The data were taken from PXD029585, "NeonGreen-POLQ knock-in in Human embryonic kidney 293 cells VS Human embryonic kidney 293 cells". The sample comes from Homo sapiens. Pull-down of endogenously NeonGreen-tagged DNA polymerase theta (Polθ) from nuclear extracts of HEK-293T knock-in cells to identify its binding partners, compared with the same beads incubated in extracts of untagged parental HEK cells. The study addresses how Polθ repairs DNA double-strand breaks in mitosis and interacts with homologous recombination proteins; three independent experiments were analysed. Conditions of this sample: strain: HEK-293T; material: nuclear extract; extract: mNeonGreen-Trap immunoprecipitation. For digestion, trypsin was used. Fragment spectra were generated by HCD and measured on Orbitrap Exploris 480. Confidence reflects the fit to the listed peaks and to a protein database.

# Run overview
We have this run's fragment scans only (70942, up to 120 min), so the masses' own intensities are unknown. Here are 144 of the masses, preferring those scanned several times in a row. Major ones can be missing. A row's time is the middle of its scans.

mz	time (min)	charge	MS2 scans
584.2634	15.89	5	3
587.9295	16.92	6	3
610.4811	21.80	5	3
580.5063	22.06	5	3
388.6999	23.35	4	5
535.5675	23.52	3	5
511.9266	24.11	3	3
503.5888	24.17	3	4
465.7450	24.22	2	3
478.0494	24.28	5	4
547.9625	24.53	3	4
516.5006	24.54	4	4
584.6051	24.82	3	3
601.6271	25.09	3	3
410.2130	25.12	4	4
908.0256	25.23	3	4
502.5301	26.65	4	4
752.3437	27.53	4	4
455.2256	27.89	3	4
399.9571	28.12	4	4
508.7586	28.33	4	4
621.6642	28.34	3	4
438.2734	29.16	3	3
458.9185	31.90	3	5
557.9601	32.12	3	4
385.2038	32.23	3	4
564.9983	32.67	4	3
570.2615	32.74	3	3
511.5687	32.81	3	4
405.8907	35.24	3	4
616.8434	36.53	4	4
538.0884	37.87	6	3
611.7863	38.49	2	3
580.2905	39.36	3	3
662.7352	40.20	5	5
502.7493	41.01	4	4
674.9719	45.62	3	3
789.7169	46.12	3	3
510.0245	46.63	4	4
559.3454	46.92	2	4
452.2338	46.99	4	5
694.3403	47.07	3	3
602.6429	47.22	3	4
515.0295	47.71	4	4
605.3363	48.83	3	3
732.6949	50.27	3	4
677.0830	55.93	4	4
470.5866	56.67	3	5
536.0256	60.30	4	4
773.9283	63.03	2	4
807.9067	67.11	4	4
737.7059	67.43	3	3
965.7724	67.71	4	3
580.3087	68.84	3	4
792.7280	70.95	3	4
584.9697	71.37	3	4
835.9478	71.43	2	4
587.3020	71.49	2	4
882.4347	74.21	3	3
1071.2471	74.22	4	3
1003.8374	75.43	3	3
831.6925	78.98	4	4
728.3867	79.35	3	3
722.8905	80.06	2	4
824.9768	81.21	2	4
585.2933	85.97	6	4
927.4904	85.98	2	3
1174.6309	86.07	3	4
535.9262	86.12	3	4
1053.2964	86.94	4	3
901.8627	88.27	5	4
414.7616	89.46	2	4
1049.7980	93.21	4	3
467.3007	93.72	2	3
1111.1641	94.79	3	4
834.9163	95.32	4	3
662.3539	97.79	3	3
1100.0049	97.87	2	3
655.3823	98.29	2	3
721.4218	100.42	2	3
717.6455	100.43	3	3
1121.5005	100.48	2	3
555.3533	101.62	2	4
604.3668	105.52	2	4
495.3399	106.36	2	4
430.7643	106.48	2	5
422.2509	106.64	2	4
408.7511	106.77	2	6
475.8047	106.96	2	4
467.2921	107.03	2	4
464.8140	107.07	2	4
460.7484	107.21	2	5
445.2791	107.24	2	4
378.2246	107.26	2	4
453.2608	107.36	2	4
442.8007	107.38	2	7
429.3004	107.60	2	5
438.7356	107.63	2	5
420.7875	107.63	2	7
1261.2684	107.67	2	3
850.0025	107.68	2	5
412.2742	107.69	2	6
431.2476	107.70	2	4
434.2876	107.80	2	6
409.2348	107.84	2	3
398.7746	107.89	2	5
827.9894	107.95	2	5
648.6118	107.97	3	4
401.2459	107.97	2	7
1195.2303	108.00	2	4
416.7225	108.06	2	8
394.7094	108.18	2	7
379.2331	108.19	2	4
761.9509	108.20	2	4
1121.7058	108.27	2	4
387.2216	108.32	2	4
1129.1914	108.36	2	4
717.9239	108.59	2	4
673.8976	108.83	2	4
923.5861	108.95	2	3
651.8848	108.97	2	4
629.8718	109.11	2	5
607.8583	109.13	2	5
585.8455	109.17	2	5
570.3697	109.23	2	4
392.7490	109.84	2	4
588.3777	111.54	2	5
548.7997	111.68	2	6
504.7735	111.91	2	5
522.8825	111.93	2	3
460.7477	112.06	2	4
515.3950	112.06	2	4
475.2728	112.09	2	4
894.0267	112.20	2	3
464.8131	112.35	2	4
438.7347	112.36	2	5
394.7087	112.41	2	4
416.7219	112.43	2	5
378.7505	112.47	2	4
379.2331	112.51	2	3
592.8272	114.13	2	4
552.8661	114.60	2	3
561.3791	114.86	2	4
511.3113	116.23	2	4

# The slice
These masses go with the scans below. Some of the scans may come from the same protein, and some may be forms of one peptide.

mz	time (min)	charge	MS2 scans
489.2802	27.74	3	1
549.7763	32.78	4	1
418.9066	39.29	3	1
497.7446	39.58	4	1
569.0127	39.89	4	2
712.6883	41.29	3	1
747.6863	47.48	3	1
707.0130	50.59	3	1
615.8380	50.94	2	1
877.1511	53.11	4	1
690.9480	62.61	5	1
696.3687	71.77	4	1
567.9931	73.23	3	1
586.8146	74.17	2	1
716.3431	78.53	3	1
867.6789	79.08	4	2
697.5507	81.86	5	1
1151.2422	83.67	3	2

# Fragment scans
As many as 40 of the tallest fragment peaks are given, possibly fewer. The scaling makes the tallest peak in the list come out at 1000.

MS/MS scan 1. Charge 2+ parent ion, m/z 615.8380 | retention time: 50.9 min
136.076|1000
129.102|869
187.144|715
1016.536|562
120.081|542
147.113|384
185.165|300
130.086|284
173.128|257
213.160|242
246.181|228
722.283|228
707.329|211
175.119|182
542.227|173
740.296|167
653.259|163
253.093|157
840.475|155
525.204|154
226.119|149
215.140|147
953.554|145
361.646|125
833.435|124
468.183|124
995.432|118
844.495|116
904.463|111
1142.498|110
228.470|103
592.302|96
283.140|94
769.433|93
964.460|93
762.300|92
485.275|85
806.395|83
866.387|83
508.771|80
Ranked matches: {"KEELADRLEK": 0.60}
Protein: S phase cyclin A-associated protein in the endoplasmic reticulum (SCAPER, Q9BY12), if the peptide is right
Fragment ions: 129.102 -> y1-H2O | 147.113 -> y1 | 130.086 -> y1-NH3 | 844.495 -> y7
Likely also present: HDGTGGQSIYGDKFEDENFDVK, 4+, precursor 615.27. Ions: 246.181 -> y2 | 253.093 -> b2 | 468.183 -> b5 | 525.204 -> b6 | 740.296 -> b8 | 866.387 -> y7 | 995.432 -> y8 | 1142.498 -> y9

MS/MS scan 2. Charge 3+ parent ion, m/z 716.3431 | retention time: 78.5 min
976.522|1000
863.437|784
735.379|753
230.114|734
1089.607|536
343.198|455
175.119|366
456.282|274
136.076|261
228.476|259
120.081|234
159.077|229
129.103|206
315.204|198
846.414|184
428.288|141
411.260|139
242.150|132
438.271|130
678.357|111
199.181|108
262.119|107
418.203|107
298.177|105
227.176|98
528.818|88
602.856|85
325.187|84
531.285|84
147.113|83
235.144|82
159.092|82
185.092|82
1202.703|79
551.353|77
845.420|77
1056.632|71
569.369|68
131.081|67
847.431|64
Ranked matches: {"GTSDELEDLRYQWMLYK": 0.60}
Protein: Nesprin-3 (SYNE3, Q6ZMZ3), if the peptide is right
Fragment ions: 136.076 -> immonium Y | 159.077 -> b2 | 129.103 -> y1-H2O | 147.113 -> y1 | 159.092 -> immonium W | 131.081 -> a2
Likely also present: TGALLLQGFIQDR, 2+, precursor 716.40. Ions: 175.119 -> y1 | 230.114 -> b3 | 343.198 -> b4 | 418.203 -> y3 | 456.282 -> b5 | 531.285 -> y4 | 569.369 -> b6 | 678.357 -> y5 | 735.379 -> y6 | 863.437 -> y7 | 976.522 -> y8 | 1089.607 -> y9

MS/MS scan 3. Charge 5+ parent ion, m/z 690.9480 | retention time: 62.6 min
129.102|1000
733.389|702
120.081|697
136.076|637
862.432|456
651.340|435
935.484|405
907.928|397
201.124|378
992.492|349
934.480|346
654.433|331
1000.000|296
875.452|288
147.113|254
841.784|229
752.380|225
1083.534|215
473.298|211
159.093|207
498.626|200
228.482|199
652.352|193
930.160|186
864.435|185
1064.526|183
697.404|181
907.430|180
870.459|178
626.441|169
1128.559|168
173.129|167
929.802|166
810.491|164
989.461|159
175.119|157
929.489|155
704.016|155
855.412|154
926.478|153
Ranked matches: {"LQGLQEEGLDLGAQMEAARPLVQENPNHQHK": 0.60}
Protein: Nesprin-3 (SYNE3, Q6ZMZ3), if the peptide is right
Fragment ions: 129.102 -> y1-H2O | 651.340 -> b6-H2O | 934.480 -> y16^2 | 1000.000 -> y17^2 | 147.113 -> y1 | 752.380 -> y20^3 | 1083.534 -> b10

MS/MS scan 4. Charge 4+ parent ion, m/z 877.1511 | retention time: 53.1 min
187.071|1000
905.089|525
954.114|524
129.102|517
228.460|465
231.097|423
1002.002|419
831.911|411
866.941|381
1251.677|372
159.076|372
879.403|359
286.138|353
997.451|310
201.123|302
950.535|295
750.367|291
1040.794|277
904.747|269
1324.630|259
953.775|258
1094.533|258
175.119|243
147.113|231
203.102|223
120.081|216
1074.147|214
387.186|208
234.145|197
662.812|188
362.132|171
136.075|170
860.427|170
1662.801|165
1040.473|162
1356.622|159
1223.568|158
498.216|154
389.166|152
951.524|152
Ranked matches: {"GEVTEMFSYEESNPKDPAAVTESKEGTEASASK": 0.90}
Protein: Signal peptide peptidase (HM13, Q8TCT9)
Fragment ions: 187.071 -> b2 | 905.089 -> y26^3 iso1 | 954.114 -> y27^3 iso1 | 129.102 -> y1-H2O | 231.097 -> int(TE) | 1002.002 -> y20^2 | 831.911 -> y17^2 | 159.076 -> a2 | 879.403 -> y9 | 286.138 -> b3 | 997.451 -> y28^3 | 201.123 -> int(VT) | 750.367 -> y8 | 904.747 -> y26^3 | 1324.630 -> y13 | 953.775 -> y27^3 | 1094.533 -> y11 | 147.113 -> y1 | 203.102 -> int(TE-CO) | 120.081 -> immonium F | 1074.147 -> y30^3 | 387.186 -> b4 | 234.145 -> y2 | 662.812 -> y13^2 | 136.075 -> immonium Y | 1662.801 -> y17 | 1040.473 -> y29^3 | 1356.622 -> y26^2 | 1223.568 -> y12 | 498.216 -> b5-H2O | 389.166 -> int(TEAS)

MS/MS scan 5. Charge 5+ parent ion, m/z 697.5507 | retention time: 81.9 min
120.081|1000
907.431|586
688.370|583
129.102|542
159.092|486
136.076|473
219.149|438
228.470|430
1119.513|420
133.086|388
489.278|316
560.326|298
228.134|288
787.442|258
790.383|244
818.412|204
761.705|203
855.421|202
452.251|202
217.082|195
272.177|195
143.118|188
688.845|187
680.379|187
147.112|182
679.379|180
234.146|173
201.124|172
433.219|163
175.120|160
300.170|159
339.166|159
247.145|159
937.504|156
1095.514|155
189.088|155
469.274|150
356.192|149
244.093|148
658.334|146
Ranked matches: {"FVWLEDIQAVTGETFRTDKKPDPANWEYK": 0.90}
Protein: Nuclear exosome regulator NRDE2 (NRDE2, Q9H7Z3)
Fragment ions: 120.081 -> immonium F | 907.431 -> y7 | 129.102 -> y1-H2O | 159.092 -> immonium W | 136.076 -> immonium Y | 219.149 -> a2 | 1119.513 -> y9 | 790.383 -> b6 | 818.412 -> y21^3 | 761.705 -> y19^3 | 217.082 -> int(TD) | 272.177 -> int(WL-CO) | 147.112 -> y1 | 201.124 -> int(VT) | 433.219 -> b3 | 300.170 -> int(WL) | 247.145 -> b2 | 189.088 -> int(TD-CO) | 469.274 -> int(DKKP)

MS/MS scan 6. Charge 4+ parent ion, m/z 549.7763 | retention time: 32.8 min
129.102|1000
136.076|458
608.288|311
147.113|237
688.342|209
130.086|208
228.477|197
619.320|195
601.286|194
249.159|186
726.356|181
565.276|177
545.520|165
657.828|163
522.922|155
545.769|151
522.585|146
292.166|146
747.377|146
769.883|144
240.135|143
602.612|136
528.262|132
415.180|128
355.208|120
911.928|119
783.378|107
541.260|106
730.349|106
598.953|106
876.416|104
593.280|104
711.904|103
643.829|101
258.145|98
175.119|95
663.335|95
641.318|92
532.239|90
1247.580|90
Ranked matches: {"QEELRRMEELHNQEVQK": 0.99}
Protein: Non-POU domain-containing octamer-binding protein (NONO, Q15233)
Fragment ions: 129.102 -> y1-H2O | 608.288 -> b14^3 | 147.113 -> y1 | 130.086 -> y1-NH3 | 601.286 -> b9^2 | 726.356 -> b11^2 | 565.276 -> b13^3 | 545.520 -> p-NH3^4 | 657.828 -> b10^2 | 522.922 -> b12^3 iso1 | 545.769 -> p-NH3^4 iso1 | 522.585 -> b12^3 | 911.928 -> b14^2 | 783.378 -> b12^2 | 258.145 -> y2-NH3

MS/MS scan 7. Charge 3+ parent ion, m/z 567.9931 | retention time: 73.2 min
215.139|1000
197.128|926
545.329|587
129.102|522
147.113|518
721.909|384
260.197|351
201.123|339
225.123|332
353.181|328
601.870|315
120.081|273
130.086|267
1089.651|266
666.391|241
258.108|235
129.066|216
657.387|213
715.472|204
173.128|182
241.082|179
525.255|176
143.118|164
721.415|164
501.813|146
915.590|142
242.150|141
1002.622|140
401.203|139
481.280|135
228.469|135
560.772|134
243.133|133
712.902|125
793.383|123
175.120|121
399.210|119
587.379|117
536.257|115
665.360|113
Ranked matches: {"ELQELSSSIKDLVLK": 0.99}
Protein: E3 UFM1-protein ligase 1 (UFL1, O94874)
Fragment ions: 215.139 -> a2 | 545.329 -> y10^2 | 129.102 -> y1-H2O | 147.113 -> y1 | 721.909 -> y13-NH3^2 | 260.197 -> y2 | 201.123 -> int(LS) | 225.123 -> b2-H2O | 353.181 -> b3-H2O | 601.870 -> y11^2 | 130.086 -> y1-NH3 | 1089.651 -> y10 | 666.391 -> y12^2 | 258.108 -> int(QE) | 657.387 -> y12-H2O^2 | 715.472 -> y6 | 173.128 -> int(LS-CO) | 721.415 -> y13-H2O^2 | 501.813 -> y9^2 | 915.590 -> y8 | 242.150 -> int(LQ) | 1002.622 -> y9 | 243.133 -> b2 | 587.379 -> y5

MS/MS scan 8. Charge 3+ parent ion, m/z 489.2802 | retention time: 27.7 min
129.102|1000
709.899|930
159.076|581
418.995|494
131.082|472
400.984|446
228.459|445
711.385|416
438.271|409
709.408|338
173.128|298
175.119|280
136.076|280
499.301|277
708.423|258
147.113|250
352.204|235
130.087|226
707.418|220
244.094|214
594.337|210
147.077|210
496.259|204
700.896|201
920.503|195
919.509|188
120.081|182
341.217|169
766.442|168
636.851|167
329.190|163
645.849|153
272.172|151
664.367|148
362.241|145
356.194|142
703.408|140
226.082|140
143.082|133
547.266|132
Ranked matches: {"RPHIAQVPEPPPK": 0.90}
Protein: Zinc fingers and homeoboxes protein 2 (ZHX2, Q9Y6X8)
Fragment ions: 129.102 -> y1-H2O | 438.271 -> y4 | 147.113 -> y1 | 352.204 -> b6^2 | 130.087 -> y1-NH3 | 341.217 -> y3 | 664.367 -> y6 | 703.408 -> b6

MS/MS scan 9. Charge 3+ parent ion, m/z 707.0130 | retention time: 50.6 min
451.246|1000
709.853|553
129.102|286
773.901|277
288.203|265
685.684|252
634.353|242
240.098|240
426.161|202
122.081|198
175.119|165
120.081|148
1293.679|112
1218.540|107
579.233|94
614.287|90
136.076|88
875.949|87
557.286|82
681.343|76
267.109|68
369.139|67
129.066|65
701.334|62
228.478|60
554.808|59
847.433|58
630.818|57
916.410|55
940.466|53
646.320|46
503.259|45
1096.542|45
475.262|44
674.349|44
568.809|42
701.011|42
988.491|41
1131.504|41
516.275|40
Ranked matches: {"(-17.03)-QQEGFKGTFPDAREQEIR": 0.99}
Protein: Non-POU domain-containing octamer-binding protein (NONO, Q15233)
Fragment ions: 451.246 -> y7^2 | 709.853 -> y12^2 | 773.901 -> y13^2 | 288.203 -> y2 | 240.098 -> b2 | 426.161 -> b4 | 175.119 -> y1 | 120.081 -> immonium F | 1218.540 -> b11 | 875.949 -> y15^2 | 557.286 -> y9^2 | 681.343 -> y11^2 | 369.139 -> b3 | 847.433 -> y14^2 | 630.818 -> y10^2 | 916.410 -> b16^2 | 940.466 -> y16^2 | 1096.542 -> y9-NH3 | 674.349 -> y5 | 701.011 -> p-H2O^3

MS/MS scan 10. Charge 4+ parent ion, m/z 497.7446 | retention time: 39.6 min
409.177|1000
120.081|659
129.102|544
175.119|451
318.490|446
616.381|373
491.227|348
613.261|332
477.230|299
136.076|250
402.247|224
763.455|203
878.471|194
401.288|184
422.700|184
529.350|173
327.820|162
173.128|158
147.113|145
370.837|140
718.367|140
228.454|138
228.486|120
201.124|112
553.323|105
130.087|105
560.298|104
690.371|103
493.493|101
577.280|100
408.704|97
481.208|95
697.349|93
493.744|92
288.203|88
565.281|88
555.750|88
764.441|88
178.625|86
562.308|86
Ranked matches: {"RREEEGSHEDFSQLLR": 0.99}
Protein: a variant or close relative of Nesprin-3 (SYNE3, Q6ZMZ3)
Fragment ions: 409.177 -> b10^3 | 120.081 -> immonium F | 175.119 -> y1 | 616.381 -> y5 | 491.227 -> b8^2 | 613.261 -> b10^2 | 763.455 -> y6 | 878.471 -> y7 | 401.288 -> y3 | 422.700 -> b7^2 | 529.350 -> y4 | 327.820 -> b8^3 | 370.837 -> b9^3 | 493.493 -> p-NH3^4 | 493.744 -> p-NH3^4 iso1 | 288.203 -> y2 | 555.750 -> b9^2

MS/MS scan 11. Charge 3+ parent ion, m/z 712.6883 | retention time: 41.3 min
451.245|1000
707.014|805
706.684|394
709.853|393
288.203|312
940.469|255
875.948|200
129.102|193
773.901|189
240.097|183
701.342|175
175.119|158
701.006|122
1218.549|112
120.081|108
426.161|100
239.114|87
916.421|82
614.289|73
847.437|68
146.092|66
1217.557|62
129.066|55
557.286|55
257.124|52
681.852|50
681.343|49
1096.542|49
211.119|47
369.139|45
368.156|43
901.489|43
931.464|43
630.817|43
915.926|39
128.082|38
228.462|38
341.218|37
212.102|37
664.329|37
Compared with scan 9, the neutral mass is about 17.03 Da heavier. Recurring here: scan 9's y9^2, y10^2, y11^2, y12^2, y13^2, y14^2, y15^2 and y16^2. Moved by the same mass: that scan's b2 to 257.124.
Ranked matches: {"QQEGFKGTFPDAREQEIR": 0.99}
Protein: Non-POU domain-containing octamer-binding protein (NONO, Q15233)
Fragment ions: 451.245 -> y7^2 | 707.014 -> p-NH3^3 | 706.684 -> p-H2O^3 | 709.853 -> y12^2 | 288.203 -> y2 | 940.469 -> y16^2 | 875.948 -> y15^2 | 773.901 -> y13^2 | 240.097 -> b2-NH3 | 701.342 -> y12-NH3^2 | 175.119 -> y1 | 1218.549 -> b11-NH3 | 120.081 -> immonium F | 426.161 -> b4-NH3 | 239.114 -> b2-H2O | 916.421 -> b16-NH3^2 | 847.437 -> y14^2 | 1217.557 -> b11-H2O | 557.286 -> y9^2 | 257.124 -> b2 | 681.343 -> y11^2 | 1096.542 -> y9-NH3 | 369.139 -> b3-NH3 | 368.156 -> b3-H2O | 901.489 -> y7 | 931.464 -> y16-H2O^2 | 630.817 -> y10^2 | 915.926 -> b16-H2O^2

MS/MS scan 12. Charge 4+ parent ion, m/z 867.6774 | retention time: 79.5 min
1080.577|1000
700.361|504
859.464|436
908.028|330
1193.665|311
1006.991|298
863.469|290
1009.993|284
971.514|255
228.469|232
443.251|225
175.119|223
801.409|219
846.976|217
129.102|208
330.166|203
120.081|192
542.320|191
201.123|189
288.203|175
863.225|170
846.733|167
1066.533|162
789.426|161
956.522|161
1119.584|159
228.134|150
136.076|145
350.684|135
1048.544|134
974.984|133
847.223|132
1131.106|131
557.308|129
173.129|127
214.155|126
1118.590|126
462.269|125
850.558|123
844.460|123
Ranked matches: {"GAMPPAPVPAGTPAPPGPATMM(+15.99)PDGTLGLTPPTTER": 0.25, "GAMPPAPVPAGTPAPPGPATM(+15.99)MPDGTLGLTPPTTER": 0.20, "GAM(+15.99)PPAPVPAGTPAPPGPATMMPDGTLGLTPPTTER": 0.15}
Positional isomers that this scan does not fully resolve.
Protein: Non-POU domain-containing octamer-binding protein (NONO, Q15233), if the peptide is right
Fragment ions for the first candidate: 700.361 -> y6 | 971.514 -> y9 | 175.119 -> y1 | 801.409 -> y7 | 350.684 -> y6^2

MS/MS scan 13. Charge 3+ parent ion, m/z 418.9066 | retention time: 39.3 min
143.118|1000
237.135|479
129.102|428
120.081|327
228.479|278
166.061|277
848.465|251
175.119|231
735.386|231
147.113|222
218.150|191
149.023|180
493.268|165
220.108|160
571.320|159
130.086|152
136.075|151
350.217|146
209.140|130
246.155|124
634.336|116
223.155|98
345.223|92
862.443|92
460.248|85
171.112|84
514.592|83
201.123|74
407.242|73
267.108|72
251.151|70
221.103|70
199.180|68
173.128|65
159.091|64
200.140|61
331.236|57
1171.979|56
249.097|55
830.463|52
Ranked matches: {"GIVHITSESLAK": 0.99}
Protein: Zinc fingers and homeoboxes protein 2 (ZHX2, Q9Y6X8)
Fragment ions: 143.118 -> a2 | 129.102 -> y1-H2O | 848.465 -> y8 | 735.386 -> y7 | 147.113 -> y1 | 218.150 -> y2 | 493.268 -> y9^2 | 130.086 -> y1-NH3 | 350.217 -> int(IVH) | 634.336 -> y6 | 171.112 -> b2 | 201.123 -> y2-NH3 | 407.242 -> b4 | 200.140 -> y2-H2O | 331.236 -> y3 | 830.463 -> y8-H2O

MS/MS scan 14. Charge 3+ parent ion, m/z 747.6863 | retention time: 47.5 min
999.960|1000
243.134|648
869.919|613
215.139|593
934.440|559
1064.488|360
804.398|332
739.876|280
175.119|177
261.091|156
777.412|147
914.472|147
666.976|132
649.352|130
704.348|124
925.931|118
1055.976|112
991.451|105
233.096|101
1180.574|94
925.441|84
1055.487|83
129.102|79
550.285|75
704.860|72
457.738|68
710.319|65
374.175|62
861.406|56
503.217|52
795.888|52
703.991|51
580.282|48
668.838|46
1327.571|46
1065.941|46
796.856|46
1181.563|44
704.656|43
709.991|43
Ranked matches: {"LEMEMEAARHEHQVMLMR": 0.99}
Protein: Non-POU domain-containing octamer-binding protein (NONO, Q15233)
Fragment ions: 999.960 -> y16^2 | 243.134 -> b2 | 869.919 -> y14^2 | 215.139 -> a2 | 934.440 -> y15^2 | 1064.488 -> y17^2 | 804.398 -> y13^2 | 739.876 -> y12^2 | 175.119 -> y1 | 261.091 -> int(EM) | 777.412 -> y6 | 914.472 -> y7 | 666.976 -> y16^3 | 649.352 -> y5 | 925.931 -> y15-NH3^2 | 1055.976 -> y17-NH3^2 | 991.451 -> y16-NH3^2 | 233.096 -> int(EM-CO) | 1180.574 -> y9 | 925.441 -> y15-H2O^2 | 1055.487 -> y17-H2O^2 | 550.285 -> y4 | 457.738 -> y7^2 | 710.319 -> y17^3 iso1 | 374.175 -> b3 | 861.406 -> y14-NH3^2 | 503.217 -> b4 | 795.888 -> y13-NH3^2 | 668.838 -> y10^2 | 1327.571 -> b11 | 796.856 -> b13^2 | 709.991 -> y17^3

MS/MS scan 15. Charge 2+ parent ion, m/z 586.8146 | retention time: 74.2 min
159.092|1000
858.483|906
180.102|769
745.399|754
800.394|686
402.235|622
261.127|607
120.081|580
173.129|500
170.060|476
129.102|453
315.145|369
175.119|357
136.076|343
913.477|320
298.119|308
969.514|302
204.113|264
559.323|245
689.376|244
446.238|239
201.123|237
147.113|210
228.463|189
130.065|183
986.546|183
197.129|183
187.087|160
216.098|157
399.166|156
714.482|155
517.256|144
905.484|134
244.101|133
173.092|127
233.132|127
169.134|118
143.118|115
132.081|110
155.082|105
Ranked matches: {"WQIWLAAER": 0.99}
Protein: Nuclear exosome regulator NRDE2 (NRDE2, Q9H7Z3)
Fragment ions: 159.092 -> immonium W | 858.483 -> y7 | 745.399 -> y6 | 315.145 -> b2 | 175.119 -> y1 | 298.119 -> b2-NH3 | 969.514 -> y8-NH3 | 559.323 -> y5 | 446.238 -> y4 | 986.546 -> y8

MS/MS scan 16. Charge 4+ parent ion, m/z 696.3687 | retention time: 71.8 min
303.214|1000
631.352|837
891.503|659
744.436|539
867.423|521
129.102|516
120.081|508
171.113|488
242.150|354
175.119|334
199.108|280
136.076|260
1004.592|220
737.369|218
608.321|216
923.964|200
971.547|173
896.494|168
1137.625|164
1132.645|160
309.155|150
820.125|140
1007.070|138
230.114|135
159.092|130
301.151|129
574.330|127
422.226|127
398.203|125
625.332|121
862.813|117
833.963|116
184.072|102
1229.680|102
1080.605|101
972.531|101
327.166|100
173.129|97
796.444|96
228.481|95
Ranked matches: {"NNPVHLITEEDLKQISTLESVSTSK": 0.60}
Protein: E3 UFM1-protein ligase 1 (UFL1, O94874), if the peptide is right
Fragment ions: 129.102 -> y1-H2O | 737.369 -> y7 | 608.321 -> y6 | 159.092 -> y3-H2O^2 | 422.226 -> y4

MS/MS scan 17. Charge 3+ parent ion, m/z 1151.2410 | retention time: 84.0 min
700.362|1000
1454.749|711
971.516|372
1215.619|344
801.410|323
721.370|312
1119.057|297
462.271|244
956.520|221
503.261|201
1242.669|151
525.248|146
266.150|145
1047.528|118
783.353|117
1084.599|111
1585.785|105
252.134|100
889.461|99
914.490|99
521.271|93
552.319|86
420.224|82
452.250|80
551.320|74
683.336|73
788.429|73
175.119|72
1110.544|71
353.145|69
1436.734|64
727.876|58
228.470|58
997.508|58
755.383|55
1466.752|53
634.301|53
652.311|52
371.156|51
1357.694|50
Ranked matches: {"GAMPPAPVPAGTPAPPGPATMMPDGTLGLTPPTTER": 0.90}
Protein: Non-POU domain-containing octamer-binding protein (NONO, Q15233)
Fragment ions: 700.362 -> y6 | 1454.749 -> y14 | 971.516 -> y9 | 1215.619 -> b14 | 801.410 -> y7 | 721.370 -> b8 | 1119.057 -> y22^2 | 462.271 -> int(PPAPV) | 1242.669 -> y12 | 525.248 -> b6 | 266.150 -> int(PPA) | 1047.528 -> b12 | 1084.599 -> y10 | 1585.785 -> y15 | 252.134 -> int(PPG) | 889.461 -> b10 | 914.490 -> y8 | 521.271 -> int(PPGPAT) | 420.224 -> int(PAPPG) | 683.336 -> y6-NH3 | 175.119 -> y1 | 1110.544 -> y22-NH3^2 | 1436.734 -> y14-H2O | 727.876 -> y14^2 | 1466.752 -> b17 | 371.156 -> int(PDGT) | 1357.694 -> y13

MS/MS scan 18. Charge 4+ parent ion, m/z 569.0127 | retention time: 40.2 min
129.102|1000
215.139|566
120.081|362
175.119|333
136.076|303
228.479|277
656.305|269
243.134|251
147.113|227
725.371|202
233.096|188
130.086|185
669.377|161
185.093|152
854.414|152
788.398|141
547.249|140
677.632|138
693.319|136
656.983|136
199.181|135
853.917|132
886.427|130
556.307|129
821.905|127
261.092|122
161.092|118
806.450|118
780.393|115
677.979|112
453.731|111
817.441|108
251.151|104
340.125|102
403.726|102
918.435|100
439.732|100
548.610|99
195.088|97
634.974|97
Ranked matches: {"LEMEMEAARHEHQVM(+15.99)LM(+15.99)R": 0.15, "LEMEM(+15.99)EAARHEHQVM(+15.99)LMR": 0.15, "LEM(+15.99)EMEAARHEHQVM(+15.99)LMR": 0.10, "LEMEM(+15.99)EAARHEHQVMLM(+15.99)R": 0.05}
Positional isomers that this scan does not fully resolve.
Protein: Non-POU domain-containing octamer-binding protein (NONO, Q15233), if the peptide is right
Fragment ions for the first candidate: 215.139 -> a2 | 175.119 -> y1 | 243.134 -> b2 | 677.632 -> y16^3

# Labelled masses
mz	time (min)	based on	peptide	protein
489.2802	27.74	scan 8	RPHIAQVPEPPPK	ZHX2
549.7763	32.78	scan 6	QEELRRMEELHNQEVQK	NONO
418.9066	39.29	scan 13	GIVHITSESLAK	ZHX2
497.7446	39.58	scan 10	RREEEGSHEDFSQLLR	a variant or close relative of SYNE3
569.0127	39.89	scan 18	LEMEMEAARHEHQVM(+15.99)LM(+15.99)R (only a guess)	NONO, if the peptide is right
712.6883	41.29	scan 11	QQEGFKGTFPDAREQEIR	NONO
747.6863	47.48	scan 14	LEMEMEAARHEHQVMLMR	NONO
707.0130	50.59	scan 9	(-17.03)-QQEGFKGTFPDAREQEIR	NONO
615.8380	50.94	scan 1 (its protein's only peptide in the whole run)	KEELADRLEK (uncertain)	SCAPER, if the peptide is right (rests on one peptide)
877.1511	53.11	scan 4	GEVTEMFSYEESNPKDPAAVTESKEGTEASASK	HM13
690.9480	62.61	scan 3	LQGLQEEGLDLGAQMEAARPLVQENPNHQHK (uncertain)	SYNE3, if the peptide is right
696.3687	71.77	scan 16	NNPVHLITEEDLKQISTLESVSTSK (uncertain)	UFL1, if the peptide is right
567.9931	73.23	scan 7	ELQELSSSIKDLVLK	UFL1
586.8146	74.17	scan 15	WQIWLAAER	NRDE2
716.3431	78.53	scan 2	GTSDELEDLRYQWMLYK (uncertain)	SYNE3, if the peptide is right
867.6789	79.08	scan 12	GAMPPAPVPAGTPAPPGPATMM(+15.99)PDGTLGLTPPTTER (only a guess)	NONO, if the peptide is right
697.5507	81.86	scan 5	FVWLEDIQAVTGETFRTDKKPDPANWEYK	NRDE2
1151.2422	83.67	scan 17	GAMPPAPVPAGTPAPPGPATMMPDGTLGLTPPTTER	NONO

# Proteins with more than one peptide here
- Scans 5 and 15: 2 peptides of Nuclear exosome regulator NRDE2 (NRDE2, Q9H7Z3). These scans cover residues 149-177 and 577-585 of its 1164 residues.
- Scans 6, 9, 11, 14 and 17: 4 peptides of Non-POU domain-containing octamer-binding protein (NONO, Q15233). These scans cover residues 296-313, 320-336, 366-383 and 399-434 of its 471 residues. Scans 12 and 18 may belong here too.
- Scans 8 and 13: 2 peptides of Zinc fingers and homeoboxes protein 2 (ZHX2, Q9Y6X8). These scans cover residues 420-432 and 497-508 of its 837 residues.